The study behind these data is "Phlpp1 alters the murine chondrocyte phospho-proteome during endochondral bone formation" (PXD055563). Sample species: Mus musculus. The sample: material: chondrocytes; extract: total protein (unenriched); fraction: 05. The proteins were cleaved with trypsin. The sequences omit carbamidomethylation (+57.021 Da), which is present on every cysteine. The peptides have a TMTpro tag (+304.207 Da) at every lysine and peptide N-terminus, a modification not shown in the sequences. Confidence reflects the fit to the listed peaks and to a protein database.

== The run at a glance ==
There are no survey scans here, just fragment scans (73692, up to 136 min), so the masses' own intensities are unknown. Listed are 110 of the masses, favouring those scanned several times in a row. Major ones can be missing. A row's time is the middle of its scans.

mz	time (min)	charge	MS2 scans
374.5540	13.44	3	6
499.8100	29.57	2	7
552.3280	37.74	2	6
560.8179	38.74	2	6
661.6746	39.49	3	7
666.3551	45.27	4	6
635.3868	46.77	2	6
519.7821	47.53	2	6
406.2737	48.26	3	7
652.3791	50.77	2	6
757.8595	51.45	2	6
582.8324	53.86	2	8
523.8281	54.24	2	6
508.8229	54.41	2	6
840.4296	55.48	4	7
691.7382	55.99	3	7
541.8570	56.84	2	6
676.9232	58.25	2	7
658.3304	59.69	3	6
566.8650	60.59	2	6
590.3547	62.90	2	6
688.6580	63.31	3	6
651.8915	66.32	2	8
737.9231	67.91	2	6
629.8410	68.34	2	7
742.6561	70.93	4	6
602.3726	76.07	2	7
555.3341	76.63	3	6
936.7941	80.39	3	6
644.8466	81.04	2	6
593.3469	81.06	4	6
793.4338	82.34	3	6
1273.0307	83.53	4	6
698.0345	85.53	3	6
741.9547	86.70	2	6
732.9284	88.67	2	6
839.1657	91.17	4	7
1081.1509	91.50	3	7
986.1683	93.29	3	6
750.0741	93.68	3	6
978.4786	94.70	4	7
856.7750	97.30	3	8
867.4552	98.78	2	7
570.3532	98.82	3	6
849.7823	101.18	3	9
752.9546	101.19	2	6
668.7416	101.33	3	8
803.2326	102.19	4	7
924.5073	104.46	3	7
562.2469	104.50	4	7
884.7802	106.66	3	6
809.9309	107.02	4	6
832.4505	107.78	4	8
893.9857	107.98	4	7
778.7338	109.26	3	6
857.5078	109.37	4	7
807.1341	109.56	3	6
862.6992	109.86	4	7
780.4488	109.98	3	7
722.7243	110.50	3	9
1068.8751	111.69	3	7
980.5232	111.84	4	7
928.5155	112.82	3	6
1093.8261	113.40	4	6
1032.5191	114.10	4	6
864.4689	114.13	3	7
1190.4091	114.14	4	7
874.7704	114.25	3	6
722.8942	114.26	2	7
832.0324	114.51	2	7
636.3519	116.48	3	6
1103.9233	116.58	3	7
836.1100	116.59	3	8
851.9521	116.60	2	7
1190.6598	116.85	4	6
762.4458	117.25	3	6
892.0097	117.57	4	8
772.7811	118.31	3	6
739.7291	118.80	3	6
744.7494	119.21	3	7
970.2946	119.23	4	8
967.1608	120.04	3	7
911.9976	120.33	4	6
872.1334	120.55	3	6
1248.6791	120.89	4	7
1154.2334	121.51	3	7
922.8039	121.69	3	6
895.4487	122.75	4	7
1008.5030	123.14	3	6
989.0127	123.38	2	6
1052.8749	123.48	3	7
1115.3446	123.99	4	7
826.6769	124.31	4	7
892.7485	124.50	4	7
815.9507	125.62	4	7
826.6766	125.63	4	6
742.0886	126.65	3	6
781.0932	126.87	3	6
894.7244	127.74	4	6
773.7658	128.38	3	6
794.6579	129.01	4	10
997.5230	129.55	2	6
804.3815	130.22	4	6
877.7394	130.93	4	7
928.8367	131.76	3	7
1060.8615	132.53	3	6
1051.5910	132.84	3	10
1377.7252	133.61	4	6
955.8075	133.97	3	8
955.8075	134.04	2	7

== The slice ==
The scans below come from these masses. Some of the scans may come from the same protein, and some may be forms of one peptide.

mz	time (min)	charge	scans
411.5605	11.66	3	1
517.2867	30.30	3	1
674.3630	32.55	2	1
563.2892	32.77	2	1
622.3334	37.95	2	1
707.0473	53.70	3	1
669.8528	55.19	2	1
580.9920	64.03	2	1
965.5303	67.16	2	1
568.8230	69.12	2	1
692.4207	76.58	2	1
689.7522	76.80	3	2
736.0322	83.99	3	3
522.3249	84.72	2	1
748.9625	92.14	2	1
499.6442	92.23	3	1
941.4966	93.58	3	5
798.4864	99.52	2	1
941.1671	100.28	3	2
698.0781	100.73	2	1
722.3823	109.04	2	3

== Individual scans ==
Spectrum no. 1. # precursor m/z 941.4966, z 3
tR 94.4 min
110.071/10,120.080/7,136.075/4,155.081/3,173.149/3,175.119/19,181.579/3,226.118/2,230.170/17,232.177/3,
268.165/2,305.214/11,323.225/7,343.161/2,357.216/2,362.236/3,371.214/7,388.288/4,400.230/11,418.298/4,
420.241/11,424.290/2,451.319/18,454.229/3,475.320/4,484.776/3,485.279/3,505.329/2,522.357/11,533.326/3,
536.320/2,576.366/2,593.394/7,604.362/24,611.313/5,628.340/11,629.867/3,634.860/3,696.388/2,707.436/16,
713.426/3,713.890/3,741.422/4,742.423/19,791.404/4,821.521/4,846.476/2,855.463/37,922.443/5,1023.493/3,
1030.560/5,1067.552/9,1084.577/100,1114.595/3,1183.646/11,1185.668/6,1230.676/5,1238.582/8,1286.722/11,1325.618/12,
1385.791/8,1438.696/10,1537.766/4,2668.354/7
Interpreted peaks: nothing assigned
ID: none found

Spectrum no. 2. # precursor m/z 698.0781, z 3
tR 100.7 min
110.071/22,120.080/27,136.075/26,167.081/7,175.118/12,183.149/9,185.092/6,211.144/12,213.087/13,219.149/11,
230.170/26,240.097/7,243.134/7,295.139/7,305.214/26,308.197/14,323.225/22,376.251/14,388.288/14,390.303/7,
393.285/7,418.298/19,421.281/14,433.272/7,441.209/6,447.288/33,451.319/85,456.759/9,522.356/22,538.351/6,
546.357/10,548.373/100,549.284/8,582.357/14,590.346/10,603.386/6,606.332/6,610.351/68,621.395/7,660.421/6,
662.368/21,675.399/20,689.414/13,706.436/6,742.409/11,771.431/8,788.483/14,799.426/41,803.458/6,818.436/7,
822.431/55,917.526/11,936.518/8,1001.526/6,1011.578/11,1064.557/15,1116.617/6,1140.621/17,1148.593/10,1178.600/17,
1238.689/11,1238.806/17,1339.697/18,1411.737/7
Interpreted peaks: 451.319: y1 +K; 522.356: y2 +A; 433.272: b1 +Q; 546.357: b2 +I; 675.399: b3 +E; 788.483: b4 +L; 917.526: b5 +E; 1116.617: b7 +QA; 305.214: whole tag
ID: QIELEQAVQNIAK
Probability: 99%
Runners-up: none in contention

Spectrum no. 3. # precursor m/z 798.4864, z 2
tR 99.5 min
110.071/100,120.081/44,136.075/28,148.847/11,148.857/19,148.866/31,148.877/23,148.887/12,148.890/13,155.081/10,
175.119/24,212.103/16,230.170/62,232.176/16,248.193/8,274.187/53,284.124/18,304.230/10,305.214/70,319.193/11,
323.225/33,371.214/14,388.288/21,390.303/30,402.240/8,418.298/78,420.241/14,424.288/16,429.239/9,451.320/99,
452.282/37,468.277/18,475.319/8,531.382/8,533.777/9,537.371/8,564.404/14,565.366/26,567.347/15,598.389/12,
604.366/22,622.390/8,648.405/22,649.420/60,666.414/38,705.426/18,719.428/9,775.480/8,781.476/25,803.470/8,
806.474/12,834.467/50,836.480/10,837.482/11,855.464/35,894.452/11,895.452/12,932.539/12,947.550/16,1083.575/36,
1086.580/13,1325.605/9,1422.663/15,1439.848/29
Interpreted peaks: 451.320: y1 +K; 649.420: y3 +PT; 418.298: b1 +L; 705.426: b3 +WT; 834.467: b4 +E; 947.550: b5 +I; 390.303: a1; 806.474: a4; 305.214: whole tag
ID: LWTEIPTK
Probability: 98%
Runners-up: none in contention

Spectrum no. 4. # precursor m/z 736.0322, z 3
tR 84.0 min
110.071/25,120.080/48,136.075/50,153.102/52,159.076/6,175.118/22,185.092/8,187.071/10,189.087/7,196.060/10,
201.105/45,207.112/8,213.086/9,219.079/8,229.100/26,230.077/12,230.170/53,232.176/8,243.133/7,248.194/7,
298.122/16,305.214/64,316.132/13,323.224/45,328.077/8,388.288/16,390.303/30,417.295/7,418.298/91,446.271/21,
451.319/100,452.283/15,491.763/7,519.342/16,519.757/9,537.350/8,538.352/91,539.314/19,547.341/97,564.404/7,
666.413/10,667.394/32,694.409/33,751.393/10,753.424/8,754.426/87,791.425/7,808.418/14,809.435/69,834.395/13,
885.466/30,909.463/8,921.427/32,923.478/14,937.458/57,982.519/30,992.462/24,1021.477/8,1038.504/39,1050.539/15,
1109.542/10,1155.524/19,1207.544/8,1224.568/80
Interpreted peaks: 451.319: y1 +K; 538.352: y2 +S; 667.394: y3 +E; 754.426: y4 +S; 885.466: y5 +M; 982.519: y6 +P; 491.763: y6^2; 418.298: b1 +I; 547.341: b2 +E; 694.409: b3 +F; 809.435: b4 +D; 923.478: b5 +N; 1038.504: b6 +D; 1109.542: b7 +A; 1224.568: b8 +D; 791.425: b4-18; 1021.477: b6-17; 1207.544: b8-17; 390.303: a1; 519.342: a2; 666.413: a3; 159.076: int. DA-28; 185.092: int. DP-28; 187.071: int. DA; 201.105: int. PM-28; 213.086: int. DP; 219.079: int. MS; 229.100: int. PM; 230.077: int. DN; 298.122: int. PMS-18; 316.132: int. PMS; 120.080: immonium F; 305.214: whole tag
ID: IEFDNDADPMSESK
Probability: 99%
Runners-up: none in contention

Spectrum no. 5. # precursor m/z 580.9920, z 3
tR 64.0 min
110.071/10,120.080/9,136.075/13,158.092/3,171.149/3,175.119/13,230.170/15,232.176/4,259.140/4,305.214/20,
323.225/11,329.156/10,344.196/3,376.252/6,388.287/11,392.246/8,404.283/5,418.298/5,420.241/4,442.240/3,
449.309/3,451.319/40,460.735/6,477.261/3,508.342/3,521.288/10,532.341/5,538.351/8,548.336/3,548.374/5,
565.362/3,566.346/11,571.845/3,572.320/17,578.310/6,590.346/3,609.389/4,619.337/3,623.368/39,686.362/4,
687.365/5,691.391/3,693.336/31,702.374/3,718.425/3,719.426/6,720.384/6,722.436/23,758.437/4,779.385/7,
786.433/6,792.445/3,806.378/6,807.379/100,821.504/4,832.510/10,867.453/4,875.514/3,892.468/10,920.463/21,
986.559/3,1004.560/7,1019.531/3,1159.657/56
Interpreted peaks: 451.319: y1 +K; 566.346: y2 +D; 623.368: y3 +G; 722.436: y4 +V; 821.504: y5 +V; 392.246: b1 +S; 521.288: b2 +E; 578.310: b3 +G; 693.336: b4 +D; 807.379: b5 +N; 920.463: b6 +I; 1019.531: b7 +V; 548.336: y2-18; 779.385: a5; 892.468: a6; 305.214: whole tag
ID: SEGDNIVVGDK
Probability: 99%
Runners-up: none in contention

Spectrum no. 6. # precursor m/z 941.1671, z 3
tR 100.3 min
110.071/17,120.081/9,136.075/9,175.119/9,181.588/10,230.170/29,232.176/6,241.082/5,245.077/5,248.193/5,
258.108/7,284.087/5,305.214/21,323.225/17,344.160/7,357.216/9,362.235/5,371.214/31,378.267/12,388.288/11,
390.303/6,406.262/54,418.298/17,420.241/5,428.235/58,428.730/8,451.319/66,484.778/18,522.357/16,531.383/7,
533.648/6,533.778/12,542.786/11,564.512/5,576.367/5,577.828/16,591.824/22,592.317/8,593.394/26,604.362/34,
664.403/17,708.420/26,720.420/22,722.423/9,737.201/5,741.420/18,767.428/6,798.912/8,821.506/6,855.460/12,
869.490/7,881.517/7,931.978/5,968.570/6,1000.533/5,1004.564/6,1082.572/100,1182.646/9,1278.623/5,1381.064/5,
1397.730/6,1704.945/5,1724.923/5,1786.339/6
Interpreted peaks: 451.319: y1 +K; 577.828: y7^2; 1397.730: y10 +GGE; 418.298: b1 +L; 604.362: b3 +GE; 741.420: b4 +H; 371.214: b4^2; 855.460: b5 +N; 428.235: b5^2; 484.778: b6^2 +I; 1182.646: b8 +DV; 591.824: b8^2; 533.778: b7-17^2; 390.303: a1; 576.367: a3; 110.071: immonium H; 120.081: immonium F; 305.214: whole tag
ID: LGEHNIDVLEGGEQFIDAEK
Probability: 80%
Runners-up: LGEHNINVLEGNEQFVDSAK (10%)
Different peptides fit this precursor.

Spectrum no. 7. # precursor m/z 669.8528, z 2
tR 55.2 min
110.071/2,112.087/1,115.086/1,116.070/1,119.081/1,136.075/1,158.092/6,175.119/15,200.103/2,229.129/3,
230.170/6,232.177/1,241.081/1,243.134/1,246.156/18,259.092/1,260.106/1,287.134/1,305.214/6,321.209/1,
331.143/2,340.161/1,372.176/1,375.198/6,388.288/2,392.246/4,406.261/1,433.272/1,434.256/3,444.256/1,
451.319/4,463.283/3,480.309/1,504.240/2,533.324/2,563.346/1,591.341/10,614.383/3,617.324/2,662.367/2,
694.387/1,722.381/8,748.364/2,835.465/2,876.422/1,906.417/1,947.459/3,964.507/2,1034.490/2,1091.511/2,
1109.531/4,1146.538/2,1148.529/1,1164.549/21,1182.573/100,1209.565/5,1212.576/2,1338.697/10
Interpreted peaks: 175.119: y1 +R; 246.156: y2 +A; 375.198: y3 +E; 504.240: y4 +E; 617.324: y5 +L; 748.364: y6 +M; 876.422: y7 +Q; 947.459: y8 +A; 392.246: b1 +S; 463.283: b2 +A; 591.341: b3 +Q; 722.381: b4 +M; 835.465: b5 +L; 964.507: b6 +E; 158.092: y1-17; 229.129: y2-17; 563.346: a3; 694.387: a4; 1338.697: precursor; 331.143: int. AQM; 372.176: int. LEE; 112.087: immonium R-17; 305.214: whole tag
ID: SAQMLEEAR
Probability: 99%
Runners-up: none in contention

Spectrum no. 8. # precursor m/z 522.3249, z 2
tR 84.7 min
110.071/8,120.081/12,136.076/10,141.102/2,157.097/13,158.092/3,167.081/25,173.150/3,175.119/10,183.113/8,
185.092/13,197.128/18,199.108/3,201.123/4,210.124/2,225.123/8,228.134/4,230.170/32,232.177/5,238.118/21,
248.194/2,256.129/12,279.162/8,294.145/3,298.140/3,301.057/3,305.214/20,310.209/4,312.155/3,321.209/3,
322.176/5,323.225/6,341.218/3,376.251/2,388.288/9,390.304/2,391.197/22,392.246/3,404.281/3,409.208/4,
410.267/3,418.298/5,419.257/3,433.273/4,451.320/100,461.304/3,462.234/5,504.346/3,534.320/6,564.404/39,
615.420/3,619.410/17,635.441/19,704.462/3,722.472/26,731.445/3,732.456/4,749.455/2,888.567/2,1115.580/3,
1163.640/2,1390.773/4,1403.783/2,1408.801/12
Interpreted peaks: nothing assigned
ID: unassigned

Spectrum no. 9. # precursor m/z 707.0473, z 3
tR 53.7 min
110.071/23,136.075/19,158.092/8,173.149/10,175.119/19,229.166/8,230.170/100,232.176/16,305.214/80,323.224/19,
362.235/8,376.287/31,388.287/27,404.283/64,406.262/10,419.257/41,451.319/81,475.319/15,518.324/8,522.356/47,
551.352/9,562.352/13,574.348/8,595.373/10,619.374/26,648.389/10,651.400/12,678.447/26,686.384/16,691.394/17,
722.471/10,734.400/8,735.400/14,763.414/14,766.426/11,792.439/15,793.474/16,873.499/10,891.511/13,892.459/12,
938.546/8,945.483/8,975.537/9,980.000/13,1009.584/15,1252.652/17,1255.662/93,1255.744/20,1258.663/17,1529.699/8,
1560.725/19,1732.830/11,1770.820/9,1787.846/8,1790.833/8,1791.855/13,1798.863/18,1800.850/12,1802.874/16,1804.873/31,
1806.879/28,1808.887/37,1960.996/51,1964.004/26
Interpreted peaks: 451.319: y1 +K; 595.373: y3 +GS; 1252.652: y8; 404.283: b1 +V; 551.352: b2 +F; 376.287: a1; 305.214: whole tag
ID: VFNTTERDEQGSK
Probability: 45%
Runners-up: other (55%)
Likely also present: TLEDEAK, charge 2, m/z 707.41; its peaks: 522.356: y2; 648.389: b3; 651.400: y3; 763.414: b4; 766.426: y4; 892.459: b5

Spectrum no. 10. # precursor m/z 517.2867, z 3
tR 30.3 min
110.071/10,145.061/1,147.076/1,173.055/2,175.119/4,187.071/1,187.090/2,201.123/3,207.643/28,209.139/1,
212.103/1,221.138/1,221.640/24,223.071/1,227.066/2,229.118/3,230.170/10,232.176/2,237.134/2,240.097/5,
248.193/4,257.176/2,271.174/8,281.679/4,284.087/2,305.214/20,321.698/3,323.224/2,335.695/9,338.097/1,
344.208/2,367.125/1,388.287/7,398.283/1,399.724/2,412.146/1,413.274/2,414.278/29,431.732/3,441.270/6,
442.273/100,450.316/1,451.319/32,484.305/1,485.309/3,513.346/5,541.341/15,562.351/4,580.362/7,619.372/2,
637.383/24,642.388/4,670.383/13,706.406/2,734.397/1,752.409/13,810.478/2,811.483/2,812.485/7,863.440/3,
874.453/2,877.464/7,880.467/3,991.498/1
Interpreted peaks: 451.319: y1 +K; 580.362: y2 +E; 637.383: y3 +G; 752.409: y4 +N(deam); 880.467: y5 +Q; 442.273: b1 +H; 221.640: b1^2; 541.341: b2 +V; 271.174: b2^2; 670.383: b3 +E; 335.695: b3^2; 399.724: b4^2 +Q; 562.351: y2-18; 281.679: y2-18^2; 619.372: y3-18; 734.397: y4-18; 863.440: y5-17; 431.732: y5-18^2; 991.498: y6-18; 414.278: a1; 513.346: a2; 642.388: a3; 145.061: int. N(deam)G-28; 173.055: int. N(deam)G; 187.071: int. GE; 201.123: int. VE-28; 229.118: int. VE; 110.071: immonium H; 305.214: whole tag
ID: HVEQN(deam)GEK
Probability: 99%
Runners-up: none in contention

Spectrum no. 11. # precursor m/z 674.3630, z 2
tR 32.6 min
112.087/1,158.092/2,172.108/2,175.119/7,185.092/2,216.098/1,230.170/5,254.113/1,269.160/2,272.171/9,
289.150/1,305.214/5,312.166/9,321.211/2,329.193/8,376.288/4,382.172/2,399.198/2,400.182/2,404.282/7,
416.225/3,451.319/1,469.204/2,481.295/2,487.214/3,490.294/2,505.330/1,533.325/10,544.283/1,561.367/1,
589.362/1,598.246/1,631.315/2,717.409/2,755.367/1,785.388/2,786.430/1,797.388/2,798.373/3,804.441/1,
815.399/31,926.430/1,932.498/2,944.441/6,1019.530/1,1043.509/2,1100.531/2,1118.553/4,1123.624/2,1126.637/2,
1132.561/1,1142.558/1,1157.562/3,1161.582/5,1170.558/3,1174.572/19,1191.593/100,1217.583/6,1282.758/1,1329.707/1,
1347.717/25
Interpreted peaks: 175.119: y1 +R; 329.193: y3 +PG; 416.225: y4 +S; 544.283: y5 +Q; 631.315: y6 +S; 815.399: y8 +PS; 944.441: y9 +E; 404.282: b1 +V; 533.325: b2 +E; 717.409: b4 +PS; 804.441: b5 +S; 932.498: b6 +Q; 1019.530: b7 +S; 158.092: y1-17; 312.166: y3-17; 399.198: y4-17; 797.388: y8-18; 798.373: y8-17; 926.430: y9-18; 786.430: b5-18; 376.288: a1; 505.330: a2; 1347.717: precursor; 400.182: int. PSSQ; 487.214: int. PSSQS; 112.087: immonium R-17; 305.214: whole tag
ID: VEPSSQSPGR
Probability: 99%
Runners-up: none in contention

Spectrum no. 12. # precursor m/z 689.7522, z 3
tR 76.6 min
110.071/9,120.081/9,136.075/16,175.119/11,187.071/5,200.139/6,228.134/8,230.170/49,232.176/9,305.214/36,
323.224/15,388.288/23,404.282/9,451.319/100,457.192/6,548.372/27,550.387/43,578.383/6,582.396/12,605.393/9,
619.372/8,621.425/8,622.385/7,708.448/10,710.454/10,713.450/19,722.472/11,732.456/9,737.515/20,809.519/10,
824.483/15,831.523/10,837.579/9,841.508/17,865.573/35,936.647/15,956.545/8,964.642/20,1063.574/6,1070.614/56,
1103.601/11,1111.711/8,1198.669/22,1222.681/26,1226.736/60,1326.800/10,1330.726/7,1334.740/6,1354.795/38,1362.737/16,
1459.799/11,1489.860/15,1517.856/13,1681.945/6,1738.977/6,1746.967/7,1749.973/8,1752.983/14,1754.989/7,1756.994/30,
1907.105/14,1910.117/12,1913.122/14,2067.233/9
Interpreted peaks: 451.319: y1 +K; 550.387: y2 +V; 713.450: y3 +Y; 841.508: y4 +Q; 1103.601: y6 +FD; 1330.726: y8 +QV; 737.515: b1 +K; 865.573: b2 +Q; 964.642: b3 +V; 1111.711: b4 +F; 1226.736: b5 +D; 1354.795: b6 +Q; 1517.856: b7 +Y; 824.483: y4-17; 837.579: a2; 936.647: a3; 1326.800: a6; 1489.860: a7; 2067.233: precursor; 200.139: int. QV-28; 228.134: int. QV; 120.081: immonium F; 136.075: immonium Y; 305.214: whole tag
ID: KQVFDQYVK
Probability: 99%
Runners-up: none in contention

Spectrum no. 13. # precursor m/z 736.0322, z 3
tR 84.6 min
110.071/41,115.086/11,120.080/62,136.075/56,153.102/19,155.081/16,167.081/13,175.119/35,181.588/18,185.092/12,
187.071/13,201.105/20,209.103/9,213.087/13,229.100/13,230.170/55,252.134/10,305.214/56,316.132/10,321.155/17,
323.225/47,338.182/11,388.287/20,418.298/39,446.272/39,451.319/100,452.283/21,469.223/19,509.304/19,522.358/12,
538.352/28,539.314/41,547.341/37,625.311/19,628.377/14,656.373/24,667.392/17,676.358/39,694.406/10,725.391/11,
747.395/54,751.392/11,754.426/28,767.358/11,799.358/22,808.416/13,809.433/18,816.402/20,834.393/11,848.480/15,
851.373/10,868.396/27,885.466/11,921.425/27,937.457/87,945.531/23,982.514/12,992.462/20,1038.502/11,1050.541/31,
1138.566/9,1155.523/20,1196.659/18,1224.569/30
Same precursor as scan 4. Recurring here: that scan's b6, b8, y1, y2, y3, y4, y5 and y6.
Interpreted peaks: 451.319: y1 +K; 538.352: y2 +S; 667.392: y3 +E; 754.426: y4 +S; 885.466: y5 +M; 982.514: y6 +P; 418.298: b1 +I; 547.341: b2 +E; 694.406: b3 +F; 809.433: b4 +D; 1038.502: b6 +ND; 1224.569: b8 +AD; 316.132: int. PMS; 120.080: immonium F; 305.214: whole tag
ID: IEFDNDADPMSESK
Probability: 99%
Runners-up: none in contention

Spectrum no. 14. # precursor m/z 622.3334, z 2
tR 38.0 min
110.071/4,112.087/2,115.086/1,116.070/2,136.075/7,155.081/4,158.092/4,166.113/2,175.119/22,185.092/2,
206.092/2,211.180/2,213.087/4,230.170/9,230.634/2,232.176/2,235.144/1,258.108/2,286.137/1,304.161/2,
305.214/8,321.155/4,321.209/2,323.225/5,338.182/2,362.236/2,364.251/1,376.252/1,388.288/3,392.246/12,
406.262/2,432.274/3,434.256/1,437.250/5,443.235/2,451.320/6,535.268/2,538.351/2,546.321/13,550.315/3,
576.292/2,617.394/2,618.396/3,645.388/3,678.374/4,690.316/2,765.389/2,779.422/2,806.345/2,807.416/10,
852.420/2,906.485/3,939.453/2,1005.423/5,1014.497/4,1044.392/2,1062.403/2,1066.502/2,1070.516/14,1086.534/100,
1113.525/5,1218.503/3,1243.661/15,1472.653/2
Interpreted peaks: 175.119: y1 +R; 338.182: y2 +Y; 437.250: y3 +V; 765.389: y7; 852.420: y8 +S; 392.246: b1 +S; 550.315: b3 +SA; 678.374: b5 +AG; 807.416: b6 +E; 906.485: b7 +V; 158.092: y1-17; 321.155: y2-17; 364.251: a1; 779.422: a6; 1243.661: precursor; 258.108: int. AGE; 112.087: immonium R-17; 136.075: immonium Y; 305.214: whole tag
ID: SSAAGEVYR
Probability: 99%
Runners-up: none in contention
Likely also present: SPGVPDAEDDDERR, charge 3, m/z 621.30; its peaks: 546.321: b3; 645.388: b4; 690.316: y5; 1005.423: y8

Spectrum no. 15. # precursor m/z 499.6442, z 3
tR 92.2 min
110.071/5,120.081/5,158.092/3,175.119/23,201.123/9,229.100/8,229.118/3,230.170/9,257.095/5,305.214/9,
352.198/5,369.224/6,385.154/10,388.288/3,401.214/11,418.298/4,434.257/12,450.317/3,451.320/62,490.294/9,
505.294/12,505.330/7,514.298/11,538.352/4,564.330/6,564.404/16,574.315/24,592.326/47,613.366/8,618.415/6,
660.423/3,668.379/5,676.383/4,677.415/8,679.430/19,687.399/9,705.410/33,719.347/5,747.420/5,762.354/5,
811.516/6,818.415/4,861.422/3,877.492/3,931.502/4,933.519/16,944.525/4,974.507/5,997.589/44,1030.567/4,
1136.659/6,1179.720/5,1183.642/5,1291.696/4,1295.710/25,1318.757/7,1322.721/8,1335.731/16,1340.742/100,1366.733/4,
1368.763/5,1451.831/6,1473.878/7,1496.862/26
Interpreted peaks: 451.320: y1 +K; 564.404: y2 +I; 679.430: y3 +D; 434.257: b1 +E; 505.294: b2 +A; 592.326: b3 +S; 705.410: b4 +L; 933.519: b6 +LD; 574.315: b3-18; 687.399: b4-18; 564.330: a3; 677.415: a4; 305.214: whole tag
ID: EASLLDIK
Probability: 99%
Runners-up: none in contention

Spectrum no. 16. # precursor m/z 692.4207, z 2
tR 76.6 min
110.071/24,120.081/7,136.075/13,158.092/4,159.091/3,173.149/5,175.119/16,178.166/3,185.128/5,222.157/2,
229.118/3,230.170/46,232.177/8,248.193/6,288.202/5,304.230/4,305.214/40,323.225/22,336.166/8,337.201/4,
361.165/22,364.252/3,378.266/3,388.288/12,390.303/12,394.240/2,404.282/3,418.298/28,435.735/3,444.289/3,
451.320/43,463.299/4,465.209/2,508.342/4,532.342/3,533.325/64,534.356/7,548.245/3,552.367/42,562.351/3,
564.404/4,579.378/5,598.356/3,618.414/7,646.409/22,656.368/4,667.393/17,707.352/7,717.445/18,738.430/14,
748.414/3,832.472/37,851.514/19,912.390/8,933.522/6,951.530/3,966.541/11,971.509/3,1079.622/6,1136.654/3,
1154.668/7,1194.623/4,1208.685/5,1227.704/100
Interpreted peaks: 451.320: y1 +K; 552.367: y2 +T; 667.393: y3 +D; 738.430: y4 +A; 851.514: y5 +L; 966.541: y6 +D; 418.298: b1 +L; 533.325: b2 +D; 646.409: b3 +L; 717.445: b4 +A; 832.472: b5 +D; 933.522: b6 +T; 534.356: y2-18; 390.303: a1; 618.414: a3; 185.128: int. LA; 229.118: int. DL; 305.214: whole tag
ID: LDLADTK
Probability: 99%
Runners-up: none in contention

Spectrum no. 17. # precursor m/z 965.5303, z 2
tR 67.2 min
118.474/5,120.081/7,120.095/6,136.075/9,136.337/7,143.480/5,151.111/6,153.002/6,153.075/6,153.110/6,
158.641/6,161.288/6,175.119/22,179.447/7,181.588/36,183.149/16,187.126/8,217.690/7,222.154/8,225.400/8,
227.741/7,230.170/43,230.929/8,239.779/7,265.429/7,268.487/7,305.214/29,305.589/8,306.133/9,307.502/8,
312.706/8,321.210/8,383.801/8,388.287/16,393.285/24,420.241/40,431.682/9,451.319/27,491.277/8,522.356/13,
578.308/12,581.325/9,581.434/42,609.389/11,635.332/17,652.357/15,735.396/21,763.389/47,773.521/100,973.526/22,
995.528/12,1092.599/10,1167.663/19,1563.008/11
Interpreted peaks: 451.319: y1 +K; 522.356: y2 +A; 609.389: y3 +S; 1167.663: y8; 420.241: b1 +D; 491.277: b2 +A; 578.308: b3 +S; 635.332: b4 +G; 763.389: b5 +Q; 973.526: b7 +PI; 735.396: a5; 120.081: immonium F; 305.214: whole tag
ID: DASGQPIFNSSAK
Probability: 99%
Runners-up: none in contention

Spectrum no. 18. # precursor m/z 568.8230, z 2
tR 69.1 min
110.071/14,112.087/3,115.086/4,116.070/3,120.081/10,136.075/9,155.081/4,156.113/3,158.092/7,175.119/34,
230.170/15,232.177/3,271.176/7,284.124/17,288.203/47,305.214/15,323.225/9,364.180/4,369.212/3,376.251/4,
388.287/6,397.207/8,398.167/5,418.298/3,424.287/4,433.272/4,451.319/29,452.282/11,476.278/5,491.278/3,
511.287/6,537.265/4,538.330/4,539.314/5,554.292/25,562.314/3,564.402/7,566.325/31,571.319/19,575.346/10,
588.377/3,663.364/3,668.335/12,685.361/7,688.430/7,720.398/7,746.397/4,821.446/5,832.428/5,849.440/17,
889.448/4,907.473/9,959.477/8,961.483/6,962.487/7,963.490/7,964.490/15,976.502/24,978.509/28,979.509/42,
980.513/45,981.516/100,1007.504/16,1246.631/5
Interpreted peaks: 175.119: y1 +R; 288.203: y2 +L; 571.319: y5 +PGE; 685.361: y6 +N; 452.282: b1 +F; 566.325: b2 +N; 720.398: b4 +PG; 849.440: b5 +E; 158.092: y1-17; 271.176: y2-17; 554.292: y5-17; 668.335: y6-17; 424.287: a1; 538.330: a2; 821.446: a5; 284.124: int. PGE; 397.207: int. PGEL; 398.167: int. NPGE; 112.087: immonium R-17; 120.081: immonium F; 305.214: whole tag
ID: FNPGELR
Probability: 99%
Runners-up: none in contention

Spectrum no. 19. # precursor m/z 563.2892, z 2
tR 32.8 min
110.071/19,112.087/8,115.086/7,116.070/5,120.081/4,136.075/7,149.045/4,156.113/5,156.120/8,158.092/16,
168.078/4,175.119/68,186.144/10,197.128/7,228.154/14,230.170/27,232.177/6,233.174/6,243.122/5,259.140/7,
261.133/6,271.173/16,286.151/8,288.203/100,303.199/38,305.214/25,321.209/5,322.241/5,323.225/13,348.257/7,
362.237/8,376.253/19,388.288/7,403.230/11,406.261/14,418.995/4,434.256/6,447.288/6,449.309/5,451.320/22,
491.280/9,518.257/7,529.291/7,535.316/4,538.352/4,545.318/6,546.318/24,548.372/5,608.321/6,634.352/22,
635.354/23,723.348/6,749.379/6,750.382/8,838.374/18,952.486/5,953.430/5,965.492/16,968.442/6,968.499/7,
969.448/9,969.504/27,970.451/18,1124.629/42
Interpreted peaks: 175.119: y1 +R; 288.203: y2 +L; 403.230: y3 +D; 518.257: y4 +D; 406.261: b1 +T; 608.321: b3 +SD; 723.348: b4 +D; 838.374: b5 +D; 158.092: y1-17; 271.173: y2-17; 112.087: immonium R-17; 305.214: whole tag
ID: TSDDDLR
Probability: 98%
Runners-up: none in contention

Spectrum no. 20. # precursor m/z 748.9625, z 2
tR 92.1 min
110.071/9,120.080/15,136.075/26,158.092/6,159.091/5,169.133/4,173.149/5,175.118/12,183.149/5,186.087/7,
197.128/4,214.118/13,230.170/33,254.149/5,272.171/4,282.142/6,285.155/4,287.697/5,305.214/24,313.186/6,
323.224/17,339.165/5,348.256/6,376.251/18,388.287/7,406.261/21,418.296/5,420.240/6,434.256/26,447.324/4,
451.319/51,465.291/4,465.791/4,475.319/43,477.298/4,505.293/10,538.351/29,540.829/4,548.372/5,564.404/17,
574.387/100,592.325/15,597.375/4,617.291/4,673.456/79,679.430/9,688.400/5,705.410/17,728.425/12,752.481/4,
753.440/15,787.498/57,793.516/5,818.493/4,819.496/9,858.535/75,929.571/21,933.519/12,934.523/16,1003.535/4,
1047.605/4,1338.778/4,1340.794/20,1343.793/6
Same neutral mass as scan 15, in a different charge state and at about the same time. Recurring here: that scan's b1, b2, b3, b4, b6, y1, y2 and y3.
Interpreted peaks: 451.319: y1 +K; 564.404: y2 +I; 679.430: y3 +D; 434.256: b1 +E; 505.293: b2 +A; 592.325: b3 +S; 705.410: b4 +L; 818.493: b5 +L; 933.519: b6 +D; 406.261: a1; 477.298: a2; 305.214: whole tag
ID: EASLLDIK
Probability: 99%
Runners-up: none in contention
Likely also present: AVVVNAAQLASYSQSK, charge 3, m/z 748.77; its peaks: 475.319: b2; 538.351: y2; 574.387: b3; 673.456: b4; 753.440: y4; 787.498: b5; 858.535: b6; 929.571: b7; 1003.535: y6

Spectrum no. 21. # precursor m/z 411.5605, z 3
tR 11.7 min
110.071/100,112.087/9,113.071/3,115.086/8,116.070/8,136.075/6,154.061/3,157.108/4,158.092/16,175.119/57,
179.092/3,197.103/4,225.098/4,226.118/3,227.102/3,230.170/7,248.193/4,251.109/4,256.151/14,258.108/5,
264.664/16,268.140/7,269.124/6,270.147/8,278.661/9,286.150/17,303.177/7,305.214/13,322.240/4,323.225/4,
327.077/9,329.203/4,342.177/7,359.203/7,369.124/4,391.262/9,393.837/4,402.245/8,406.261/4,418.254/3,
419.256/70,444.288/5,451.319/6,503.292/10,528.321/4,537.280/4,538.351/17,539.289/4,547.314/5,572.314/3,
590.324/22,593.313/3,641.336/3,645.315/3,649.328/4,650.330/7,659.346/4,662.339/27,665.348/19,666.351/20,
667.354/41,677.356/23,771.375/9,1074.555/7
Interpreted peaks: 175.119: y1 +R; 303.177: y2 +Q; 402.245: y3 +V; 503.292: y4 +T; 590.324: y5 +S; 677.356: y6 +S; 419.256: b1 +N; 278.661: b2^2 +H; 157.108: y1-18; 158.092: y1-17; 286.150: y2-17; 572.314: y5-18; 659.346: y6-18; 539.289: b2-17; 270.147: b2-17^2; 391.262: a1; 528.321: a2; 197.103: int. HS-28; 225.098: int. HS; 110.071: immonium H; 112.087: immonium R-17; 305.214: whole tag
ID: NHSSTVQR
Probability: 99%
Runners-up: none in contention

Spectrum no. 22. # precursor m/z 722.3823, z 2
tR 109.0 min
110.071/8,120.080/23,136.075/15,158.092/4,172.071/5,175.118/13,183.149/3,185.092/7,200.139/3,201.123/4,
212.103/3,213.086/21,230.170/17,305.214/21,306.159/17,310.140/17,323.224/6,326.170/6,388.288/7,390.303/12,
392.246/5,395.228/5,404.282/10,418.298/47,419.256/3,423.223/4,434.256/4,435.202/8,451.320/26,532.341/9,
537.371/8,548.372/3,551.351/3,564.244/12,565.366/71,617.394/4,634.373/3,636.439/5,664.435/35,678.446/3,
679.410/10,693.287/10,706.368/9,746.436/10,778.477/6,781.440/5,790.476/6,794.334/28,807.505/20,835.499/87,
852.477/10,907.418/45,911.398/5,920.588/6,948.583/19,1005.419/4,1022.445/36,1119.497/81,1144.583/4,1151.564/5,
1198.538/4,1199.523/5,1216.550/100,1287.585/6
Interpreted peaks: nothing assigned
ID: no reliable match

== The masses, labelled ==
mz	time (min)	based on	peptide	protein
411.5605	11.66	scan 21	NHSSTVQR	Itpr2
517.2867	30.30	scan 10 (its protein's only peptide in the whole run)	HVEQN(deam)GEK	Snx27 (rests on one peptide)
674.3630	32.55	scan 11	VEPSSQSPGR	Erc1
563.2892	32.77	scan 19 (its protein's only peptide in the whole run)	TSDDDLR	Mtm1 (rests on one peptide)
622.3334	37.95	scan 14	SSAAGEVYR	Ncor1
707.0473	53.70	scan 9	VFNTTERDEQGSK (only a guess)	Itpr2, if the peptide is right
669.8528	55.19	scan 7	SAQMLEEAR	Erc1
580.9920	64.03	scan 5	SEGDNIVVGDK	Itpr2
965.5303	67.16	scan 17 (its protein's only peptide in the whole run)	DASGQPIFNSSAK	Nkrf (rests on one peptide)
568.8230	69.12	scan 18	FNPGELR	Tcerg1
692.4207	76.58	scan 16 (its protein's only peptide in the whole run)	LDLADTK	Rdh11 (rests on one peptide)
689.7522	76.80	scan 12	KQVFDQYVK	Tcerg1
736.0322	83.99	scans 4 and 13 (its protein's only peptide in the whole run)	IEFDNDADPMSESK	Itga6 (rests on one peptide)
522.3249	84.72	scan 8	unlabelled	-
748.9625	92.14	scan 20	EASLLDIK	Erc1
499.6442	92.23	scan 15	EASLLDIK	Erc1
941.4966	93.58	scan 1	unlabelled	-
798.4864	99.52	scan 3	LWTEIPTK	Itpr2
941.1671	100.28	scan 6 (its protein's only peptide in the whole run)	LGEHNIDVLEGGEQFIDAEK (uncertain)	RIKEN cDNA 1810009J06 gene (Q9CPN7), if the peptide is right (rests on one peptide)
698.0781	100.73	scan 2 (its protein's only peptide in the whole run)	QIELEQAVQNIAK	Spen (rests on one peptide)
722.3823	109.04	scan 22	unlabelled	-

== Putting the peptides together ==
- Scans 3, 5 and 21: 3 peptides of Inositol 1,4,5-trisphosphate-gated calcium channel ITPR2 (Itpr2, Q9Z329). These scans cover residues 171-181, 803-810 and 1566-1573 of its 2701 residues. Scan 9 may belong here too.
- Scans 7, 11, 15 and 20: 3 peptides of ELKS/Rab6-interacting/CAST family member 1 (Erc1, Q99MI1). These scans cover residues 11-20, 672-679 and 811-819 of its 1120 residues.
- Scans 12 and 18: 2 peptides of Transcription elongation regulator 1 (Tcerg1, Q8CGF7). These scans cover residues 14-20 and 705-713 of its 1100 residues.